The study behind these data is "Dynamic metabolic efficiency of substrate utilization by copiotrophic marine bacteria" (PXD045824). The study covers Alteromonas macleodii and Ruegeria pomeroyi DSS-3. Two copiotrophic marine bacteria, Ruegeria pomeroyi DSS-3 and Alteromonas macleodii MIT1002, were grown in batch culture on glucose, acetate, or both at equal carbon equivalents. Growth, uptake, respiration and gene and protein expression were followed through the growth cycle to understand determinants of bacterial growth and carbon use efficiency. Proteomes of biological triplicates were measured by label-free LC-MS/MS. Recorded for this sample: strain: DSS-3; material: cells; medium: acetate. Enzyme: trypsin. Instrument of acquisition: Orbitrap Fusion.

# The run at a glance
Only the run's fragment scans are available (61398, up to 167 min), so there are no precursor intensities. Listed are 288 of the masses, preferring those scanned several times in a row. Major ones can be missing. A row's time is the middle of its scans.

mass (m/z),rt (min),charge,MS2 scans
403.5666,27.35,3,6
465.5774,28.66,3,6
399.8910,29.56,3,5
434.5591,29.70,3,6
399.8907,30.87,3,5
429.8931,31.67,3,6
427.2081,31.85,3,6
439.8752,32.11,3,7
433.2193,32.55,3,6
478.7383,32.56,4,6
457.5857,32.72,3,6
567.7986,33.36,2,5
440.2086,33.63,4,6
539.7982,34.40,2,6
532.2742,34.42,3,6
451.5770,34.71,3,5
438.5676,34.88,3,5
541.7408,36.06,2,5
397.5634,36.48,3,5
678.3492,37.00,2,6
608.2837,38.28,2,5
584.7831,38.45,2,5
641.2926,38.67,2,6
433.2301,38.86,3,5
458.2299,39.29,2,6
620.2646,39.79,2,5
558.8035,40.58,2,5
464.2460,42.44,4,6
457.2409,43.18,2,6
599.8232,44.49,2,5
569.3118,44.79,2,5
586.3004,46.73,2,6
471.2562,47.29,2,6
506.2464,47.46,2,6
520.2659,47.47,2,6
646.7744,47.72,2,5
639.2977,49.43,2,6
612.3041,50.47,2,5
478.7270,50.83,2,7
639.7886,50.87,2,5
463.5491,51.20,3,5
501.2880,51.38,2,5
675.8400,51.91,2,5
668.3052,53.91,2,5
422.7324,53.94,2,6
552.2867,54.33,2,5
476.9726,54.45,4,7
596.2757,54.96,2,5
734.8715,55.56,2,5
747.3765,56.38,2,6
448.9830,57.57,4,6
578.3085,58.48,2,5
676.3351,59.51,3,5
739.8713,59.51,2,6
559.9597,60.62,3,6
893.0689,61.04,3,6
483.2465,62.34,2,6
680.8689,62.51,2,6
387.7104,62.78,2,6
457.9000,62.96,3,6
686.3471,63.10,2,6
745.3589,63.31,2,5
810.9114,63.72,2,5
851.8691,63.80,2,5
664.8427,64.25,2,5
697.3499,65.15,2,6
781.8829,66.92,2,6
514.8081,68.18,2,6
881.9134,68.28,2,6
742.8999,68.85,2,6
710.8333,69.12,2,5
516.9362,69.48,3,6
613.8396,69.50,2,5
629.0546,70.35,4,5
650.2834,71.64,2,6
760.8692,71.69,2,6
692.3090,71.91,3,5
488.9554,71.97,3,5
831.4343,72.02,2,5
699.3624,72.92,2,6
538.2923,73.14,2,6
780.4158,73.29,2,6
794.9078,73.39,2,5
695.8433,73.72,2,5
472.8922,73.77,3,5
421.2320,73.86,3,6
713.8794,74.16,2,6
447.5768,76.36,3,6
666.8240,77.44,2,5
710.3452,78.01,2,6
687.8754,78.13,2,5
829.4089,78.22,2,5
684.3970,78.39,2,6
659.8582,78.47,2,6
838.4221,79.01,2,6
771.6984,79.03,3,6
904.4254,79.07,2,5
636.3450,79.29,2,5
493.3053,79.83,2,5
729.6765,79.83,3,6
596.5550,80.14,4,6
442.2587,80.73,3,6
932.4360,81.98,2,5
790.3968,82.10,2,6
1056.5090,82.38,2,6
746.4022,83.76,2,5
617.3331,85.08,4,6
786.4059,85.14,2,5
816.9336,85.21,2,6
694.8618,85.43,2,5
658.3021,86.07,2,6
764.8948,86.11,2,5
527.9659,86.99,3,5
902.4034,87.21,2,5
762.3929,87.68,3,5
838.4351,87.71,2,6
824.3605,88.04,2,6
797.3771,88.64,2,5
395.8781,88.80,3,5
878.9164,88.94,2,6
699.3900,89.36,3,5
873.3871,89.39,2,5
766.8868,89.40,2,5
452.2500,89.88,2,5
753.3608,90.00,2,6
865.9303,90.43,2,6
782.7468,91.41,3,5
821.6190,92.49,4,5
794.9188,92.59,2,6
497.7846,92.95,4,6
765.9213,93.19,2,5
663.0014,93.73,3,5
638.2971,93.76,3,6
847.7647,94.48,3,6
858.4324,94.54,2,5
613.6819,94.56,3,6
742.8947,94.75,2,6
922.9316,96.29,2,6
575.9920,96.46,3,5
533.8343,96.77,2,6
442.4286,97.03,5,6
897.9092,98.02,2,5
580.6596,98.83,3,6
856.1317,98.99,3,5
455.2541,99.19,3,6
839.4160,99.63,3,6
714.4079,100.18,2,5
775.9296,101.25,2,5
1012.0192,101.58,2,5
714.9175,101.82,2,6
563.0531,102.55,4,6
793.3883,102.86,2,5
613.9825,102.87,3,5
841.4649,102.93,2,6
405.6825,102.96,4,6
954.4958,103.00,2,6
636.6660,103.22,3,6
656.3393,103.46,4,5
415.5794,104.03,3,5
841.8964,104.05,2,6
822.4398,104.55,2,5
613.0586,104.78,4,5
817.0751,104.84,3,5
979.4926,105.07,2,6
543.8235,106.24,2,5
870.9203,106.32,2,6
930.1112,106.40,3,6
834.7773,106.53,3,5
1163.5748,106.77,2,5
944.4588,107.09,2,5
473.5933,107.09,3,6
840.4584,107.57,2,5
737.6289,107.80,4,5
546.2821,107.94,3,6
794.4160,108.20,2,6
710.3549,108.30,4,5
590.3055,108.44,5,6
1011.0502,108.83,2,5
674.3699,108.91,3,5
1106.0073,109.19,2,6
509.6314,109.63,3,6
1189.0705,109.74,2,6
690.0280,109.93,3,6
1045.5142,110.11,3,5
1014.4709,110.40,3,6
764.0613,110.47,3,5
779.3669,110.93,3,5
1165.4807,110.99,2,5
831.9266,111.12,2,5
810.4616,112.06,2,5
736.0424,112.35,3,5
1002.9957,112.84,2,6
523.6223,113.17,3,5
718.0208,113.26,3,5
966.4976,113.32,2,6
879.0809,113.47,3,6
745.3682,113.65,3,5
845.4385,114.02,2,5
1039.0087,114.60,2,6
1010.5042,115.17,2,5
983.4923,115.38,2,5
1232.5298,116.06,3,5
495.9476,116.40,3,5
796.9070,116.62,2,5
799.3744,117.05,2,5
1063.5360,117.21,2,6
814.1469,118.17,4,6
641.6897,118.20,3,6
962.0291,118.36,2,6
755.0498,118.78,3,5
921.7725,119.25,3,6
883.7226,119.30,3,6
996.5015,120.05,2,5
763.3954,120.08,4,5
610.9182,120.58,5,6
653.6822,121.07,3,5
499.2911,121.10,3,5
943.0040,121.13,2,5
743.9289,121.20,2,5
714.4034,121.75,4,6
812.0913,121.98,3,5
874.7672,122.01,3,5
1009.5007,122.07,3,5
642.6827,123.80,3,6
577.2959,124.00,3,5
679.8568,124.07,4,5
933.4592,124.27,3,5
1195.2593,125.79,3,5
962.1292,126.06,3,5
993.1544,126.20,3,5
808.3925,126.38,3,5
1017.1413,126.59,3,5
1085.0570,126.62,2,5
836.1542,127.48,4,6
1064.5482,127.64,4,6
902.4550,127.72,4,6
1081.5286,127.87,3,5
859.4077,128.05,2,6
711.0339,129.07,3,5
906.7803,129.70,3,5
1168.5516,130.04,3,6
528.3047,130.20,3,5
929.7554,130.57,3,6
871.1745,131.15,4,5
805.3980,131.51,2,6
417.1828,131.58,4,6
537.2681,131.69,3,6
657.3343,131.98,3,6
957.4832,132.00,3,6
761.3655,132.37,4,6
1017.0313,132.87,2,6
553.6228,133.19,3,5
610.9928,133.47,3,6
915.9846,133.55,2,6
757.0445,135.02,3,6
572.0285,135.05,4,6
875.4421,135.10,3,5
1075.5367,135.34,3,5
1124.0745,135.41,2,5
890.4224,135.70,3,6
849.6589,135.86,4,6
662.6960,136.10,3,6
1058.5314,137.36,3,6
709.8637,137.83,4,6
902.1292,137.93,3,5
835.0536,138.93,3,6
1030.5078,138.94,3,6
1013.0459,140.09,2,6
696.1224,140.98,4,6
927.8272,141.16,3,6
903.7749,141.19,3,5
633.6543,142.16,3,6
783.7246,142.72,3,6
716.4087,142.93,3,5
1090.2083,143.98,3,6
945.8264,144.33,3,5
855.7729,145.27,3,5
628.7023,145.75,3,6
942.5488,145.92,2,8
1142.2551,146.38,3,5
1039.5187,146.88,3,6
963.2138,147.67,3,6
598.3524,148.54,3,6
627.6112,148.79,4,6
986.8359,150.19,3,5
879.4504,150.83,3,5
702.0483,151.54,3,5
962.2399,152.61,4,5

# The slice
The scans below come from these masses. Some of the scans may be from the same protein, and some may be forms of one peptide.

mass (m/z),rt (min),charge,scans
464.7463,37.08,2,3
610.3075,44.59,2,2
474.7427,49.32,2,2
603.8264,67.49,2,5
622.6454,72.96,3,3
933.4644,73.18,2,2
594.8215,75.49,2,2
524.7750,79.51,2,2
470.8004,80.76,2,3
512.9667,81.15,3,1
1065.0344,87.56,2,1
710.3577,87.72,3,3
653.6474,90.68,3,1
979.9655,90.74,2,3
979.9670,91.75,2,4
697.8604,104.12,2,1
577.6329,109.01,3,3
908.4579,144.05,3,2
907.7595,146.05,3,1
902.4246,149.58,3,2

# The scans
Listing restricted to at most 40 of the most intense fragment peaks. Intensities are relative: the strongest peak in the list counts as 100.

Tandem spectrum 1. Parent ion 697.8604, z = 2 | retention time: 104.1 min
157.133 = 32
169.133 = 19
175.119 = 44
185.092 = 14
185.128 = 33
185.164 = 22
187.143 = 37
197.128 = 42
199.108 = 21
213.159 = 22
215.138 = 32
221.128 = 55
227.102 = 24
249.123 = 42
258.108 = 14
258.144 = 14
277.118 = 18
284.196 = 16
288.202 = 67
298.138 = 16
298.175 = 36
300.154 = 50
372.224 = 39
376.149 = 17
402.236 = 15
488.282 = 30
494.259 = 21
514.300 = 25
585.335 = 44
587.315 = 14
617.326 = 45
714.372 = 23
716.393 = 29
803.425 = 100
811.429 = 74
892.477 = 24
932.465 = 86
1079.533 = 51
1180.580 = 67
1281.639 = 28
Peak assignments: y_1 = 175.119, y_2 = 288.202, y_4 = 488.282, y_5 = 617.326, y_6 = 716.393, y_7 = 803.425, y_8 = 932.465, y_9 = 1079.533, y_10 = 1180.580, y_11 = 1281.639, b_2 = 215.138, b_2-H2O = 197.128, b_3-H2O = 298.175, a_2 = 187.143, TF-CO internal = 221.128, TF internal = 249.123, FE internal = 277.118, VEA internal = 300.154
Peptide matches:
1. ITTFESVEAELR	0.99
Protein: PpiC domain-containing protein (SPO2145, Q5LRI3)

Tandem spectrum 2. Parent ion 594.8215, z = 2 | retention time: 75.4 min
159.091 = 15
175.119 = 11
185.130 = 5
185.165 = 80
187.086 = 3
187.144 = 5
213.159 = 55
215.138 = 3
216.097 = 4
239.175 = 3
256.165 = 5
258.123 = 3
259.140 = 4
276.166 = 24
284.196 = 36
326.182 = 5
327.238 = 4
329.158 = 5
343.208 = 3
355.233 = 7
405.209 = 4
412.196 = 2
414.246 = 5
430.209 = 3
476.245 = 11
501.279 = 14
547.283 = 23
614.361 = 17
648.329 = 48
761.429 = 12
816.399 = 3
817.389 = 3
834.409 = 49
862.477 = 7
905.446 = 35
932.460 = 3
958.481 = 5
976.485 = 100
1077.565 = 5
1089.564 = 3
Peak assignments: y_1 = 175.119, y_2 = 276.166, y_3 = 405.209, y_4 = 476.245, y_5 = 547.283, y_6 = 648.329, y_7 = 834.409, y_8 = 905.446, y_9 = 976.485, y_10 = 1089.564, b_2 = 213.159, b_3 = 284.196, b_4 = 355.233, y_2-NH3 = 259.140, y_7-H2O = 816.399, y_7-NH3 = 817.389, y_9-H2O = 958.481, a_2 = 185.165, a_4 = 327.238, IA internal = 185.130, IAA internal = 256.165, AW internal = 258.123, AAW internal = 329.158, AAWT internal = 430.209, immonium W = 159.091
Peptide matches:
1. VIAAWTAAETR	0.99
Protein: PpiC domain-containing protein (SPO2145, Q5LRI3)

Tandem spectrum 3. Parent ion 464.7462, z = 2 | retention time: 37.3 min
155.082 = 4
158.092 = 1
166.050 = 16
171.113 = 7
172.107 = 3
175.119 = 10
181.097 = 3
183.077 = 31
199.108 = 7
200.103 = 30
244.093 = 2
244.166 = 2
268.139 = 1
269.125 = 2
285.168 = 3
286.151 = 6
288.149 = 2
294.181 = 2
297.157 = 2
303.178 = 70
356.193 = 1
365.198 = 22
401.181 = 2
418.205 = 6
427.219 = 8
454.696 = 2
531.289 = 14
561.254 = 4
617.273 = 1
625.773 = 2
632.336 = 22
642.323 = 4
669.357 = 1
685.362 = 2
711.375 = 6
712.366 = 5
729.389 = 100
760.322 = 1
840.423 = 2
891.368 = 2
Peak assignments: y_1 = 175.119, y_2 = 303.178, y_3 = 418.205, y_4 = 531.289, y_5 = 632.336, y_6 = 729.389, y_6 2+ = 365.198, b_2 = 200.103, b_3 = 297.157, y_1-NH3 = 158.092, y_2-H2O = 285.168, y_2-NH3 = 286.151, y_3-NH3 = 401.181, y_6-H2O = 711.375, y_6-NH3 = 712.366, y_6-H2O 2+ = 356.193, y_7-NH3 = 840.423, b_2-NH3 = 183.077, a_2 = 172.107, PT-CO internal = 171.113, PT-H2O internal = 181.097, PT internal = 199.108, DQ internal = 244.093, PTLD internal = 427.219
Peptide matches:
1. AQPTLDQR	0.99
Protein: PpiC domain-containing protein (SPO2145, Q5LRI3)

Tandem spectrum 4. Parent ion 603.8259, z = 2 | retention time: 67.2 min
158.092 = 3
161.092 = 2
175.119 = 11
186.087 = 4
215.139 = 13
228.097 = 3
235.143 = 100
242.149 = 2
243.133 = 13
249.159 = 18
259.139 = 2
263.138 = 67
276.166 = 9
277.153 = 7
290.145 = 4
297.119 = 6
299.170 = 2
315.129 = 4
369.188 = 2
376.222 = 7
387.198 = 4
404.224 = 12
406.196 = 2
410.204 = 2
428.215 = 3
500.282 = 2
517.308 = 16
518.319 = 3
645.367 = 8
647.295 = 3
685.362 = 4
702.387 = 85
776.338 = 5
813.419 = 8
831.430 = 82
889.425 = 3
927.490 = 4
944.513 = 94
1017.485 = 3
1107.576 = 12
Peak assignments: y_1 = 175.119, y_2 = 276.166, y_3 = 404.224, y_4 = 517.308, y_5 = 645.367, y_6 = 702.387, y_7 = 831.430, y_8 = 944.513, y_9 = 1107.576, b_2 = 263.138, b_3 = 376.222, y_1-NH3 = 158.092, y_2-NH3 = 259.139, y_3-NH3 = 387.198, y_4-NH3 = 500.282, y_6-NH3 = 685.362, y_7-H2O = 813.419, y_8-NH3 = 927.490, a_2 = 235.143, GQ internal = 186.087, LE-CO internal = 215.139, QL internal = 242.149, LE internal = 243.133, YL-CO internal = 249.159, YL internal = 277.153, EGQ-H2O internal = 297.119, GQL internal = 299.170, EGQ internal = 315.129, YLE internal = 406.196, LEGQ internal = 428.215
Peptide matches:
1. VYLEGQLQTR	0.99
Protein: Single-stranded DNA-binding protein (ssb, Q5LSX7)

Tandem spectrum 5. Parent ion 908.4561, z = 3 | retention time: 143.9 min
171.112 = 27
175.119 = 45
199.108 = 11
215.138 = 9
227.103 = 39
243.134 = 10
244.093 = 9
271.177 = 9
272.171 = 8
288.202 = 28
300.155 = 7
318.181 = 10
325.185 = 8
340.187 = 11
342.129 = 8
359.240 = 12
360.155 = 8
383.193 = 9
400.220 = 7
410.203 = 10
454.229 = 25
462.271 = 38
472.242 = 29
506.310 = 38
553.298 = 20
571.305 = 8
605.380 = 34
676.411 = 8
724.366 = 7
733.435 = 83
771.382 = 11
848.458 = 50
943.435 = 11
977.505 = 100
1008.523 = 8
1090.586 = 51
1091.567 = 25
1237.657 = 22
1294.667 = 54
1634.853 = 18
Peak assignments: y_1 = 175.119, y_2 = 288.202, y_3 = 359.240, y_4 = 506.310, y_5 = 605.380, y_6 = 676.411, y_7 = 733.435, y_8 = 848.458, y_9 = 977.505, y_10 = 1090.586, y_11 = 1237.657, y_12 = 1294.667, b_2 = 171.112, b_5 = 472.242, b_6 = 571.305, b_8 = 771.382, b_10 = 943.435, y_2-NH3 = 271.177, b_4-H2O = 325.185, b_5-H2O = 454.229, b_6-H2O = 553.298, PE-CO internal = 199.108, EI-CO internal = 215.138, PE internal = 227.103, EI internal = 243.134, DGA internal = 244.093, EVA internal = 300.155, IGF internal = 318.181, PEI internal = 340.187, DFP internal = 360.155
Peptide matches:
1. AVATEVAEGDFPEIGFLEDGAVFALR	0.99
Protein: PpiC domain-containing protein (SPO2145, Q5LRI3)

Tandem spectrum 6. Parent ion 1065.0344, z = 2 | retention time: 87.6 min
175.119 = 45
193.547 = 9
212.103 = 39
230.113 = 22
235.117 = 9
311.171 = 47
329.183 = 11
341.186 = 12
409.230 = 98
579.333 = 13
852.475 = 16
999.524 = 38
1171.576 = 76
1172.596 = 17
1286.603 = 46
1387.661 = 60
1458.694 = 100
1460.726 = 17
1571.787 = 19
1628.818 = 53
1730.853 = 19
Peak assignments: y_1 = 175.119, y_3 = 409.230, y_5 = 579.333, y_8 = 852.475, y_9 = 999.524, y_11 = 1171.576, y_12 = 1286.603, y_13 = 1387.661, y_14 = 1458.694, y_15 = 1571.787, y_16 = 1628.818, b_3 = 230.113, b_4 = 329.183, b_3-H2O = 212.103, b_4-H2O = 311.171, PH internal = 235.117
Peptide matches:
1. AASVATGLATDGDFTATGLPHR	0.99
Protein: PpiC domain-containing protein (SPO2145, Q5LRI3)

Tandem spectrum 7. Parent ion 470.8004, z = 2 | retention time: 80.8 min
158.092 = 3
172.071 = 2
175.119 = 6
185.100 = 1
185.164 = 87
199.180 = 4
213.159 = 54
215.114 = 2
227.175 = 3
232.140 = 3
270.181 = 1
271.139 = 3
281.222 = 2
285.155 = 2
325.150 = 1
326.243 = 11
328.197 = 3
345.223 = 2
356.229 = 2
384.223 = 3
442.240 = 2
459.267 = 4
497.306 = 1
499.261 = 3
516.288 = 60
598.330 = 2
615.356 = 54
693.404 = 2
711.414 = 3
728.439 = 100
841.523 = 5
Peak assignments: y_1 = 175.119, y_2 = 232.140, y_3 = 345.223, y_4 = 459.267, y_5 = 516.288, y_6 = 615.356, y_7 = 728.439, y_8 = 841.523, b_2 = 213.159, b_3 = 326.243, y_1-NH3 = 158.092, y_2-NH3 = 215.114, y_3-NH3 = 328.197, y_4-NH3 = 442.240, y_5-NH3 = 499.261, y_6-NH3 = 598.330, y_7-NH3 = 711.414, a_2 = 185.164, GN internal = 172.071, IL-CO internal = 199.180, IL internal = 227.175, LVG internal = 270.181, VGN internal = 271.139, GNL internal = 285.155, LVGN internal = 384.223
Peptide matches:
1. VILVGNLGR	0.99
Protein: Single-stranded DNA-binding protein (ssb, Q5LSX7)

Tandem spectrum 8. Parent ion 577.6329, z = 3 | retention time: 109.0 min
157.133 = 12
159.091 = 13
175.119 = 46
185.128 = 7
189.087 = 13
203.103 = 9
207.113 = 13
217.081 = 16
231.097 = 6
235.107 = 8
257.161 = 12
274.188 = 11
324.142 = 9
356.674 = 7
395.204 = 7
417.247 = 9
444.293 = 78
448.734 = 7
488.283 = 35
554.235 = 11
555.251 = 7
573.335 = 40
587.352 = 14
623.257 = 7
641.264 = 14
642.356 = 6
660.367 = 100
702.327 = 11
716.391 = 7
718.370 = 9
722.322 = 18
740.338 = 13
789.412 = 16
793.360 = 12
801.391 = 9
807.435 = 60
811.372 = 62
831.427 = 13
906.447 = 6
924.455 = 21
Peak assignments: y_1 = 175.119, y_2 = 274.188, y_4 = 444.293, y_5 = 573.335, y_6 = 660.367, y_7 = 807.435, b_2 = 231.097, b_4 = 554.235, b_5 = 641.264, b_6 = 740.338, b_7 = 811.372, b_8 = 924.455, y_2-NH3 = 257.161, y_6-H2O = 642.356, b_5-H2O = 623.257, b_6-H2O = 722.322, b_7-H2O = 793.360, b_8-H2O = 906.447, a_2 = 203.103, AI-CO internal = 157.133, AI internal = 185.128, SE-CO internal = 189.087, FS-CO internal = 207.113, SE internal = 217.081, FS internal = 235.107, HSVA internal = 395.204, immonium W = 159.091
Peptide matches:
1. TEWHSVAIFSEGLVR	0.99
Protein: Single-stranded DNA-binding protein (ssb, Q5LSX7)
Likely co-fragmented peptide: VPTPC[Carbamidomethyl]FVVDEVAIER [z=3] - y_3 = 417.247, y_4 = 488.283, y_5 = 587.352, b_6 = 702.327, y_6 = 716.391, b_7 = 801.391

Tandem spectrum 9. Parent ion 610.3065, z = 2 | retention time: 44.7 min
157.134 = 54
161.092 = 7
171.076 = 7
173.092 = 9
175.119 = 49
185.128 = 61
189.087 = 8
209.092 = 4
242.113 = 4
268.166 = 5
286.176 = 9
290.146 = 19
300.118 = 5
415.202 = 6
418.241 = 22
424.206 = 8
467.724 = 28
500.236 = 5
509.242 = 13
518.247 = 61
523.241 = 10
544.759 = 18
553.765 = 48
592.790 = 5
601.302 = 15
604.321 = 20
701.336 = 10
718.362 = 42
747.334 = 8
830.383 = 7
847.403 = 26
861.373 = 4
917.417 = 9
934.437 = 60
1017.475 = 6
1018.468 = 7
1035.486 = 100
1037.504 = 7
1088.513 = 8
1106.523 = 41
Peak assignments: y_1 = 175.119, y_2 = 290.146, y_3 = 418.241, y_4 = 604.321, y_5 = 718.362, y_6 = 847.403, y_6 2+ = 424.206, y_7 = 934.437, y_7 2+ = 467.724, y_8 = 1035.486, y_8 2+ = 518.247, y_9 = 1106.523, y_9 2+ = 553.765, b_2 = 185.128, b_3 = 286.176, y_5-NH3 = 701.336, y_6-NH3 = 830.383, y_6-H2O 2+ = 415.202, y_7-NH3 = 917.417, y_8-H2O = 1017.475, y_8-NH3 = 1018.468, y_8-H2O 2+ = 509.242, y_9-H2O = 1088.513, y_9-H2O 2+ = 544.759, b_3-H2O = 268.166, a_2 = 157.134, parent-H2O 2+ = 601.302, TS-CO internal = 161.092, TS-H2O internal = 171.076, AT internal = 173.092, TS internal = 189.087
Peptide matches:
1. IATSENWKDR	0.99
Protein: Single-stranded DNA-binding protein (ssb, Q5LSX7)

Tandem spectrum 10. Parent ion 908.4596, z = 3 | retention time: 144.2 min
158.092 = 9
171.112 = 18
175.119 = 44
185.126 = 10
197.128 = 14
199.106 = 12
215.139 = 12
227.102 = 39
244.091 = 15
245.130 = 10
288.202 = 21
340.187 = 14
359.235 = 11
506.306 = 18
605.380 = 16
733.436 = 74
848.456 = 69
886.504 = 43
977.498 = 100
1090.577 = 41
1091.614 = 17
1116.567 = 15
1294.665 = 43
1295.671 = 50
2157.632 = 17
The same precursor as scan 5 and at about the same time. The peaks in common include scan 5's y_3, y_4, y_5, y_7, y_8, y_9, y_10 and y_12.
Peak assignments: y_1 = 175.119, y_2 = 288.202, y_3 = 359.235, y_4 = 506.306, y_5 = 605.380, y_7 = 733.436, y_8 = 848.456, y_9 = 977.498, y_10 = 1090.577, y_12 = 1294.665, b_2 = 171.112, y_1-NH3 = 158.092, AL internal = 185.126, PE-CO internal = 199.106, PE internal = 227.102, DGA internal = 244.091, PEI internal = 340.187, y_12 isotope = 1295.671
Peptide matches:
1. AVATEVAEGDFPEIGFLEDGAVFALR	0.90
Protein: PpiC domain-containing protein (SPO2145, Q5LRI3)

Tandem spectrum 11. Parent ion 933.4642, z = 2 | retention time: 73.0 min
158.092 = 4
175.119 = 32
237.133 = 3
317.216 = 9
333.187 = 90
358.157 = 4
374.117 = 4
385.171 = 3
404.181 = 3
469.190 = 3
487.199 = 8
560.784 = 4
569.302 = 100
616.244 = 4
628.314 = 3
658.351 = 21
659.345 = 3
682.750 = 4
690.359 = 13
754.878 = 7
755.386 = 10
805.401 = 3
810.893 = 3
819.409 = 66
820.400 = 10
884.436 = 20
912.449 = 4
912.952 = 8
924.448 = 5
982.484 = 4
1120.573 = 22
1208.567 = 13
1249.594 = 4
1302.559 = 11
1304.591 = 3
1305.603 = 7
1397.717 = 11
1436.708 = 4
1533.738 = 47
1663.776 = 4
Peak assignments: y_1 = 175.119, y_3 = 333.187, y_6 = 658.351, y_8 = 884.436, y_10 2+ = 569.302, y_12 2+ = 690.359, y_13 2+ = 754.878, y_14 2+ = 819.409, b_3 = 358.157, b_4 = 487.199, b_8 = 982.484, b_10 = 1208.567, b_13 = 1533.738, b_14 2+ = 810.893, y_1-NH3 = 158.092, y_10-NH3 = 1120.573, y_10-NH3 2+ = 560.784, y_11-NH3 = 1249.594, b_4-H2O = 469.190, parent-H2O 2+ = 924.448, DEE internal = 374.117, y_13 2+ isotope = 755.386
Peptide matches:
1. LDEELEPRPEPLDSAR	0.99
Protein: PpiC domain-containing protein (SPO2145, Q5LRI3)

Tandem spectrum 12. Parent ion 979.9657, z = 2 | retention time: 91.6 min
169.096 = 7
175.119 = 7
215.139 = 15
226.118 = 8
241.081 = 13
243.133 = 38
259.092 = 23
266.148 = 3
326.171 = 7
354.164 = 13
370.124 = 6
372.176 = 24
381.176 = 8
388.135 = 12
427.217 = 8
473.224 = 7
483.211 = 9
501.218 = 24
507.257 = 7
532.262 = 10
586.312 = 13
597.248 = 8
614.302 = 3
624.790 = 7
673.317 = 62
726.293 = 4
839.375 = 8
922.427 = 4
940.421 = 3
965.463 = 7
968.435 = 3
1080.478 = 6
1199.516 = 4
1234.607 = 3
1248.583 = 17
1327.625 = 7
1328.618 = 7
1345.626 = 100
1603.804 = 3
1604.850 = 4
Peak assignments: y_4 = 507.257, y_8 = 965.463, y_9 = 1080.478, y_11 = 1248.583, y_11 2+ = 624.790, y_12 = 1345.626, y_12 2+ = 673.317, b_2 = 243.133, b_3 = 372.176, b_4 = 501.218, b_5 = 614.302, y_12-H2O = 1327.625, b_3-H2O = 354.164, b_4-H2O = 483.211, a_2 = 215.139, a_4 = 473.224, PA internal = 169.096, EE-H2O internal = 241.081, EE internal = 259.092, PPA internal = 266.148, EEE-H2O internal = 370.124, PPAD internal = 381.176, EEE internal = 388.135, PPADTD internal = 597.248, y_12-H2O isotope = 1328.618
Peptide matches:
1. LEEELPPADTDELTQMK	0.99
Protein: PpiC domain-containing protein (SPO2145, Q5LRI3)

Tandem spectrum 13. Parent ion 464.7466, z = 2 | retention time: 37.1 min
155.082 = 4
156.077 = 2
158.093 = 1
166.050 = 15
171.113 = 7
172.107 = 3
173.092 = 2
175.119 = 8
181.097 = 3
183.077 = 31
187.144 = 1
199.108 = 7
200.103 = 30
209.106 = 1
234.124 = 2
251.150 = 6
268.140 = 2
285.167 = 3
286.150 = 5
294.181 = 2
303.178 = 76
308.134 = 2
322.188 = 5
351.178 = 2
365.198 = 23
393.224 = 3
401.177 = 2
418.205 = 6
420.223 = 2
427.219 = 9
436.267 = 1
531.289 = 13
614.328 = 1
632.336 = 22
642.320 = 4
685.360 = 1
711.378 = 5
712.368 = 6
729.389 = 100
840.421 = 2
The same precursor as scan 3 and at about the same time. Shared peaks include scan 3's b_2, y_1, y_2, y_3, y_4, y_5, y_6 and y_6 2+.
Peak assignments: y_1 = 175.119, y_2 = 303.178, y_3 = 418.205, y_4 = 531.289, y_5 = 632.336, y_6 = 729.389, y_6 2+ = 365.198, b_2 = 200.103, y_1-NH3 = 158.093, y_2-H2O = 285.167, y_2-NH3 = 286.150, y_3-NH3 = 401.177, y_5-H2O = 614.328, y_6-H2O = 711.378, y_6-NH3 = 712.368, y_7-NH3 = 840.421, y_7-H2O 2+ = 420.223, b_2-NH3 = 183.077, a_2 = 172.107, PT-CO internal = 171.113, PT-H2O internal = 181.097, PT internal = 199.108, PTLD internal = 427.219
Peptide matches:
1. AQPTLDQR	0.99
Protein: PpiC domain-containing protein (SPO2145, Q5LRI3)

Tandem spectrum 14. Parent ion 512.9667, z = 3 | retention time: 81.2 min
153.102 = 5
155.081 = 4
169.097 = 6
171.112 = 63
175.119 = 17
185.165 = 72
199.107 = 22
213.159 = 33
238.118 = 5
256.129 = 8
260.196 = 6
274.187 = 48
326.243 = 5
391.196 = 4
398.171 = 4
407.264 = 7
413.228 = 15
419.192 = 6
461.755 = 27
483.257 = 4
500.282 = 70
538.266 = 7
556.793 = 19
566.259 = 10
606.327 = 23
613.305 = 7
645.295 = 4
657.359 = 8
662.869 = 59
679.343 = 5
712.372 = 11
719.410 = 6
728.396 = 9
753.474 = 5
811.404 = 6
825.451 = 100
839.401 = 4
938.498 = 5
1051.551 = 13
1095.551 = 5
Compared with scan 7, the neutral mass is about 596.29 Da heavier. Recurring here: that scan's b_2, b_3 and y_1.
Peak assignments: y_1 = 175.119, y_2 = 274.187, y_4 = 500.282, y_10 2+ = 556.793, y_11 2+ = 606.327, y_12 2+ = 662.869, y_13 2+ = 719.410, b_2 = 213.159, b_3 = 326.243, y_4-NH3 = 483.257, y_7-NH3 = 811.404, y_10-NH3 = 1095.551, a_2 = 185.165, LG internal = 171.112
Peptide matches:
1. VILVGNLGRDPEVR	0.99
Protein: Single-stranded DNA-binding protein (ssb, Q5LSX7)
Likely co-fragmented peptide: TPPASYFLK [z=2] - b_2 = 199.107, y_2 = 260.196, y_3 = 407.264, y_5 = 657.359, y_6 = 728.396, y_7 = 825.451

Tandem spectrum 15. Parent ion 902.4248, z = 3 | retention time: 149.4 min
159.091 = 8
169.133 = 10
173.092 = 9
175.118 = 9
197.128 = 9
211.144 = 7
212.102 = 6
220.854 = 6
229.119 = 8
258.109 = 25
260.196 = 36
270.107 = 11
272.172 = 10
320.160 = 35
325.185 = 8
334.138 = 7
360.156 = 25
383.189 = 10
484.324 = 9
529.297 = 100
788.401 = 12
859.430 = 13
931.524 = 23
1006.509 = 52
Peak assignments: y_2 = 260.196, y_5 = 529.297, y_7 = 788.401, y_8 = 859.430, y_9 = 1006.509, b_2 = 173.092, b_3 = 320.160, ID internal = 229.119, EQ internal = 258.109, PGD internal = 270.107, PFD internal = 360.156, PGDL internal = 383.189
Peptide matches:
1. TAFIDGTPFDFMEQVFAMQPGDLK	0.90
Protein: PpiC domain-containing protein (SPO2145, Q5LRI3)

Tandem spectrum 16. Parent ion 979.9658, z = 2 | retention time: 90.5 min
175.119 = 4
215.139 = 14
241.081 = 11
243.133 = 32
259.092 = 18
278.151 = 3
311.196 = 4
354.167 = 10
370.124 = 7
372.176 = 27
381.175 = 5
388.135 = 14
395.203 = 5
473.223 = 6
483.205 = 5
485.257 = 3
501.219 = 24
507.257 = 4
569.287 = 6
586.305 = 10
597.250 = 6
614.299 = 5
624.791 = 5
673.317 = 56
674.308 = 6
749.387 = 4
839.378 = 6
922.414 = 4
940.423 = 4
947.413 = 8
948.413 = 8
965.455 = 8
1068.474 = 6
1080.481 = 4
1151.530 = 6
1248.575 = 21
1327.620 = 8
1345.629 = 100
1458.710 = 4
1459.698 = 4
Same precursor as scan 12. The peaks in common include that scan's b_5, y_4, y_8, y_9, y_11, y_11 2+, y_12 and y_12 2+.
Peak assignments: y_2 = 278.151, y_4 = 507.257, y_6 = 749.387, y_8 = 965.455, y_9 = 1080.481, y_10 = 1151.530, y_11 = 1248.575, y_11 2+ = 624.791, y_12 = 1345.629, y_12 2+ = 673.317, y_13 = 1458.710, b_2 = 243.133, b_3 = 372.176, b_4 = 501.219, b_5 = 614.299, y_12-H2O = 1327.620, b_3-H2O = 354.167, b_4-H2O = 483.205, a_2 = 215.139, a_4 = 473.223, a_5 = 586.305, EE-H2O internal = 241.081, EE internal = 259.092, EEE-H2O internal = 370.124, PPAD internal = 381.175, EEE internal = 388.135, PPADTD internal = 597.250
Peptide matches:
1. LEEELPPADTDELTQMK	0.99
Protein: PpiC domain-containing protein (SPO2145, Q5LRI3)

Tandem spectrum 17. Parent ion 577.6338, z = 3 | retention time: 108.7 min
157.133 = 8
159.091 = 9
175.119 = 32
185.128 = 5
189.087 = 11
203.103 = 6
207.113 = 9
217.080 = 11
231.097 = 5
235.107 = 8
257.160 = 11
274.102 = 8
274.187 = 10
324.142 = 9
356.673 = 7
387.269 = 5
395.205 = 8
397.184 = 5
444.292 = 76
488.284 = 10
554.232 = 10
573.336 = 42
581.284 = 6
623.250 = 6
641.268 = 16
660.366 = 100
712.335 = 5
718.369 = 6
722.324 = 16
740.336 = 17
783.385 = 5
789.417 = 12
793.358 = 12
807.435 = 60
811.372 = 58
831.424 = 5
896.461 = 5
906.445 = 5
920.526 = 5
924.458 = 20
The same precursor as scan 8 and at about the same time. Recurring here: scan 8's b_7, b_8, y_1, y_2, y_4, y_5, y_6 and y_7.
Peak assignments: y_1 = 175.119, y_2 = 274.187, y_3 = 387.269, y_4 = 444.292, y_5 = 573.336, y_6 = 660.366, y_7 = 807.435, y_8 = 920.526, b_2 = 231.097, b_4 = 554.232, b_5 = 641.268, b_6 = 740.336, b_7 = 811.372, b_8 = 924.458, y_2-NH3 = 257.160, b_5-H2O = 623.250, b_6-H2O = 722.324, b_7-H2O = 793.358, b_7-H2O 2+ = 397.184, b_8-H2O = 906.445, a_2 = 203.103, a_8 = 896.461, AI-CO internal = 157.133, AI internal = 185.128, SE-CO internal = 189.087, FS-CO internal = 207.113, SE internal = 217.080, FS internal = 235.107, SEG internal = 274.102, HSVA internal = 395.205, immonium W = 159.091
Peptide matches:
1. TEWHSVAIFSEGLVR	0.99
Protein: Single-stranded DNA-binding protein (ssb, Q5LSX7)

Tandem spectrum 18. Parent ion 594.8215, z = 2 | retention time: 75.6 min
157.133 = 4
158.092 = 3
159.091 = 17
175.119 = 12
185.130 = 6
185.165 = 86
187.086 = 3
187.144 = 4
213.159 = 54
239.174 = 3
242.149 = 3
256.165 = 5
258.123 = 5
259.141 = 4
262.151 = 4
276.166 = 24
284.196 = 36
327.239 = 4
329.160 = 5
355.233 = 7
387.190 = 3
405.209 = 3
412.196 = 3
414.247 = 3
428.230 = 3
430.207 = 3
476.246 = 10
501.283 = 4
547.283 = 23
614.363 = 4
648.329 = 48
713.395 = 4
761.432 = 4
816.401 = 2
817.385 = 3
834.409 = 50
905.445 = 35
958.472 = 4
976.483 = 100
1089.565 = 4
The same precursor as scan 2 and at about the same time. The peaks in common include scan 2's y_3, y_4, y_5, y_6, y_7, y_8, y_9 and y_10.
Peak assignments: y_1 = 175.119, y_2 = 276.166, y_3 = 405.209, y_4 = 476.246, y_5 = 547.283, y_6 = 648.329, y_7 = 834.409, y_8 = 905.445, y_9 = 976.483, y_10 = 1089.565, b_2 = 213.159, b_3 = 284.196, b_4 = 355.233, b_7 = 713.395, y_1-NH3 = 158.092, y_2-NH3 = 259.141, y_7-H2O = 816.401, y_7-NH3 = 817.385, y_9-H2O = 958.472, a_2 = 185.165, a_4 = 327.239, IA-CO internal = 157.133, IA internal = 185.130, IAA internal = 256.165, AW internal = 258.123, AAW internal = 329.160, AAWT internal = 430.207, immonium W = 159.091
Peptide matches:
1. VIAAWTAAETR	0.99
Protein: PpiC domain-containing protein (SPO2145, Q5LRI3)

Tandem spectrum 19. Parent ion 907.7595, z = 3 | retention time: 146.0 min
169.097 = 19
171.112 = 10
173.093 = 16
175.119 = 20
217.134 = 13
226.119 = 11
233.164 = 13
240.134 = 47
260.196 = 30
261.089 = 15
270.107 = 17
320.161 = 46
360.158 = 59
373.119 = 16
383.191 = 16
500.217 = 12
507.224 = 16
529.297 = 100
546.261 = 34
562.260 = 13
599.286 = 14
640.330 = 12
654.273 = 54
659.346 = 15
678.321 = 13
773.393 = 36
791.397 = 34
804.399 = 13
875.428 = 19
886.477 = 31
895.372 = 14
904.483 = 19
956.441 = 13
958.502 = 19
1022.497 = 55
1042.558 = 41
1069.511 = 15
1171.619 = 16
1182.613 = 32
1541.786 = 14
Relative to scan 15, this peptide measures about 16.00 Da heavier. The peaks in common include scan 15's b_2, b_3, y_2 and y_5. Moved by the same mass: scan 15's y_7 to 804.399, y_8 to 875.428, y_9 to 1022.497.
Peak assignments: y_2 = 260.196, y_5 = 529.297, y_7 = 804.399, y_8 = 875.428, y_9 = 1022.497, b_2 = 173.093, b_3 = 320.161, y_6-NH3 = 640.330, y_9-CH4SO = 958.502, PGD internal = 270.107, PGDL internal = 383.191, PFDF internal = 507.224
Peptide matches:
1. TAFIDGTPFDFMEQVFAM[Oxidation]QPGDLK	0.90
Protein: PpiC domain-containing protein (SPO2145, Q5LRI3)
Likely co-fragmented peptide: VLEEPC[Carbamidomethyl]DILIPAAMEGVINLANADR [z=3] - y_1 = 175.119, y_5 = 546.261, y_6 = 659.346, y_7 = 773.393, y_8 = 886.477, b_8 = 956.441, y_10 = 1042.558, b_10 = 1182.613

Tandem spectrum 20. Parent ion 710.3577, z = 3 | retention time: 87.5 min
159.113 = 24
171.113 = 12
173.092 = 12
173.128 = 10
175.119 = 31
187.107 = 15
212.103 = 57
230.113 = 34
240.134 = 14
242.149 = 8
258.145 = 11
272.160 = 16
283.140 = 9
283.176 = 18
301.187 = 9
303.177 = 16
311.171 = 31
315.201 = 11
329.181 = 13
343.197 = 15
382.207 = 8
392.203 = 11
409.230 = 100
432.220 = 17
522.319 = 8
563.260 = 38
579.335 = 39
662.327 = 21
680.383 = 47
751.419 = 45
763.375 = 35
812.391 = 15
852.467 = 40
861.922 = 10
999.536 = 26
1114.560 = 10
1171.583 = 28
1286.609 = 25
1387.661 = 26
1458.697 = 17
Same neutral mass as scan 6, in a different charge state and at about the same time. Shared peaks include scan 6's y_3, y_5, y_8, y_9, y_11, y_12, y_13 and y_14.
Peak assignments: y_1 = 175.119, y_3 = 409.230, y_4 = 522.319, y_5 = 579.335, y_6 = 680.383, y_7 = 751.419, y_8 = 852.467, y_9 = 999.536, y_10 = 1114.560, y_11 = 1171.583, y_12 = 1286.609, y_13 = 1387.661, y_14 = 1458.697, b_3 = 230.113, b_4 = 329.181, y_3-NH3 = 392.203, b_3-H2O = 212.103, b_4-H2O = 311.171, b_5-H2O = 382.207, a_4 = 301.187, SV-CO internal = 159.113, VA internal = 171.113, AT internal = 173.092, SV internal = 187.107, ASV-H2O internal = 240.134, GLA internal = 242.149, ASV internal = 258.145, VAT internal = 272.160, ATGL internal = 343.197
Peptide matches:
1. AASVATGLATDGDFTATGLPHR	0.99
Protein: PpiC domain-containing protein (SPO2145, Q5LRI3)
Likely co-fragmented peptide: ITYIEHNGTQHTVEVANGLTVMEGAR [z=4] - y_3 = 303.177, y_4 = 432.220, y_5 = 563.260, y_6 = 662.327, y_7 = 763.375

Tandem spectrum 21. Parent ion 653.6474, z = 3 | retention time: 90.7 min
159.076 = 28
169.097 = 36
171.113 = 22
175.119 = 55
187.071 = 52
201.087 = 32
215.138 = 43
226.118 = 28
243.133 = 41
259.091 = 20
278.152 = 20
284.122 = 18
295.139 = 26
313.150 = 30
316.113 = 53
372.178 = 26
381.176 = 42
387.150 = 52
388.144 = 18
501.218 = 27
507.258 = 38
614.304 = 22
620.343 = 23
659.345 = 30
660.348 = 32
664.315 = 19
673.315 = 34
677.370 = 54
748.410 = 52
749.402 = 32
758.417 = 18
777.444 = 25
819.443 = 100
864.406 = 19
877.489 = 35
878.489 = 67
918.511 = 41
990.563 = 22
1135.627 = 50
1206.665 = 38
The same neutral mass as scan 16, at another charge and at about the same time. Recurring here: scan 16's b_2, b_3, b_4, b_5, y_2, y_4 and y_12 2+.
Peak assignments: y_2 = 278.152, y_4 = 507.258, y_5 = 620.343, y_7 = 864.406, y_12 2+ = 673.315, b_2 = 243.133, b_3 = 372.178, b_4 = 501.218, b_5 = 614.304, y_12-H2O 2+ = 664.315, a_2 = 215.138, PAD internal = 284.122, PPAD internal = 381.176
Peptide matches:
1. LEEELPPADTDELTQMK	0.99
Protein: PpiC domain-containing protein (SPO2145, Q5LRI3)

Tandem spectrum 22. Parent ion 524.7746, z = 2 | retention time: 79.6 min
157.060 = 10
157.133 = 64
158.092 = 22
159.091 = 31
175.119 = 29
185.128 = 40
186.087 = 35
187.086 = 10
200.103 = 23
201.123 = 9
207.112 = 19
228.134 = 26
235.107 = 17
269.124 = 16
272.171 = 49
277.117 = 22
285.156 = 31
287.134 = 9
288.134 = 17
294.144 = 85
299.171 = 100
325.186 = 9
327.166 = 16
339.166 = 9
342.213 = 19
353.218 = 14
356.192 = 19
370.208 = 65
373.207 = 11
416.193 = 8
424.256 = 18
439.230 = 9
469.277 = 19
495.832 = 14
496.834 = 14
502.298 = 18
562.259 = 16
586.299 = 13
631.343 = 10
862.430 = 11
Peak assignments: y_2 = 294.144, b_2 = 185.128, b_3 = 299.171, b_4 = 370.208, b_5 = 469.277, y_2-NH3 = 277.117, y_5-H2O = 562.259, a_2 = 157.133, a_4 = 342.213, NA-CO internal = 158.092, NA internal = 186.087, QA internal = 200.103, SF-CO internal = 207.112, LN internal = 228.134, SF internal = 235.107, QAS-H2O internal = 269.124, NAV internal = 285.156, QAS internal = 287.134
Peptide matches:
1. ALNAVQASFQ	0.99
Protein: PpiC domain-containing protein (SPO2145, Q5LRI3)

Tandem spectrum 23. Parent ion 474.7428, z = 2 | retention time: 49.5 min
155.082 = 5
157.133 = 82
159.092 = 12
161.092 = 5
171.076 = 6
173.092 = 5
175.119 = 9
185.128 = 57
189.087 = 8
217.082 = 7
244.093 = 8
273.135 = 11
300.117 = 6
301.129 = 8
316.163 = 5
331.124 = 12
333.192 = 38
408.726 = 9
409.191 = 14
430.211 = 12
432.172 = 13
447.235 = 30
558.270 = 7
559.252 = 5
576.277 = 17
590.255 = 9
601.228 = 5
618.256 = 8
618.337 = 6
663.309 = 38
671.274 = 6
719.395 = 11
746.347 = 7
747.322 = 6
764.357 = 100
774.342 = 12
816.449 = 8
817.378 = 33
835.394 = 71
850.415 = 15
Against scan 9, this peptide measures about 271.13 Da lighter. The peaks in common include scan 9's b_2. Shifted by that mass: scan 9's y_4 to 333.192 (y_2 here), y_5 to 447.235 (y_3 here), y_6 to 576.277 (y_4 here), y_7 to 663.309 (y_5 here), y_8 to 764.357 (y_6 here).
Peak assignments: y_2 = 333.192, y_3 = 447.235, y_4 = 576.277, y_5 = 663.309, y_6 = 764.357, y_7 = 835.394, b_2 = 185.128, y_2-NH3 = 316.163, y_3-NH3 = 430.211, y_4-H2O = 558.270, y_4-NH3 = 559.252, y_6-H2O = 746.347, y_7-H2O = 817.378, y_7-H2O 2+ = 409.191, a_2 = 157.133, AT-H2O internal = 155.082, TS-CO internal = 161.092, TS-H2O internal = 171.076, AT internal = 173.092, TS internal = 189.087, SE internal = 217.082, EN internal = 244.093, NW-CO internal = 273.135, NW internal = 301.129, SEN internal = 331.124, TSEN internal = 432.172, immonium W = 159.092
Peptide matches:
1. IATSENWK	0.99
Protein: Single-stranded DNA-binding protein (ssb, Q5LSX7)

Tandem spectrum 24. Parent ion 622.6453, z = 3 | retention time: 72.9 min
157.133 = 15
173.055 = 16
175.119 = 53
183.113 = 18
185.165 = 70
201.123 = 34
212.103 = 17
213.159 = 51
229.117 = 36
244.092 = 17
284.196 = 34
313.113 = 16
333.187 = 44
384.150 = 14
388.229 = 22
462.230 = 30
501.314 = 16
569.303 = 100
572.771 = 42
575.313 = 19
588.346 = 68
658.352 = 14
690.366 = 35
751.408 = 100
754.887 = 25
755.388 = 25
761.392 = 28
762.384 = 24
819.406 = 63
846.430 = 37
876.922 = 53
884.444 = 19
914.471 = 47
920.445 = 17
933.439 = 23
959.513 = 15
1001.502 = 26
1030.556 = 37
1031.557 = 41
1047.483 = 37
The same neutral mass as scan 11, at another charge and at about the same time. Recurring here: that scan's y_1, y_3, y_6, y_8, y_10 2+, y_12 2+, y_13 2+ and y_14 2+.
Peak assignments: y_1 = 175.119, y_3 = 333.187, y_6 = 658.352, y_8 = 884.444, y_10 2+ = 569.303, y_12 2+ = 690.366, y_13 2+ = 754.887, y_14 2+ = 819.406, y_15 2+ = 876.922, b_2 = 229.117, a_2 = 201.123, y_13 2+ isotope = 755.388
Peptide matches:
1. LDEELEPRPEPLDSAR	0.99
Protein: PpiC domain-containing protein (SPO2145, Q5LRI3)
Likely co-fragmented peptide: IVAISNLQEAGK [z=2] - b_2 = 213.159, b_3 = 284.196, y_8 = 846.430, y_9 = 959.513, y_10 = 1030.556

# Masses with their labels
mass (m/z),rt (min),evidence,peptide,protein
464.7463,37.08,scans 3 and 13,AQPTLDQR,PpiC domain-containing protein (Q5LRI3)
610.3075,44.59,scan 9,IATSENWKDR,ssb
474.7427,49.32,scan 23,IATSENWK,ssb
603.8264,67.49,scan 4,VYLEGQLQTR,ssb
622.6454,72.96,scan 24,LDEELEPRPEPLDSAR,PpiC domain-containing protein (Q5LRI3)
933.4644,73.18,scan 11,LDEELEPRPEPLDSAR,PpiC domain-containing protein (Q5LRI3)
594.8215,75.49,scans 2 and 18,VIAAWTAAETR,PpiC domain-containing protein (Q5LRI3)
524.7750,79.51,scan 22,ALNAVQASFQ,PpiC domain-containing protein (Q5LRI3)
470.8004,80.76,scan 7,VILVGNLGR,ssb
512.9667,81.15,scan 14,VILVGNLGRDPEVR,ssb
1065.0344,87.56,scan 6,AASVATGLATDGDFTATGLPHR,PpiC domain-containing protein (Q5LRI3)
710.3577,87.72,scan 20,AASVATGLATDGDFTATGLPHR,PpiC domain-containing protein (Q5LRI3)
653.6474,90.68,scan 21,LEEELPPADTDELTQMK,PpiC domain-containing protein (Q5LRI3)
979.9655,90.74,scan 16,LEEELPPADTDELTQMK,PpiC domain-containing protein (Q5LRI3)
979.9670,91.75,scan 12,LEEELPPADTDELTQMK,PpiC domain-containing protein (Q5LRI3)
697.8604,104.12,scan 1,ITTFESVEAELR,PpiC domain-containing protein (Q5LRI3)
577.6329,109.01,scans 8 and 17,TEWHSVAIFSEGLVR,ssb
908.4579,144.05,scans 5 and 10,AVATEVAEGDFPEIGFLEDGAVFALR,PpiC domain-containing protein (Q5LRI3)
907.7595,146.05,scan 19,TAFIDGTPFDFMEQVFAM[Oxidation]QPGDLK,PpiC domain-containing protein (Q5LRI3)
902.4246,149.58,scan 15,TAFIDGTPFDFMEQVFAMQPGDLK,PpiC domain-containing protein (Q5LRI3)

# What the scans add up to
- Scans 1, 2, 3, 5, 6, 10, 11, 12, 13, 15, 16, 18, 19, 20, 21, 22 and 24: 9 peptides of PpiC domain-containing protein (SPO2145, Q5LRI3). These scans cover residues 356-367, 428-469, 472-482, 489-510, 518-541, 554-570 and 597-614 of its 614 residues.
- Scans 4, 7, 8, 9, 14, 17 and 23: 6 peptides of Single-stranded DNA-binding protein (ssb, Q5LSX7). These scans cover residues 8-21, 34-43, 52-66 and 78-87 of its 180 residues.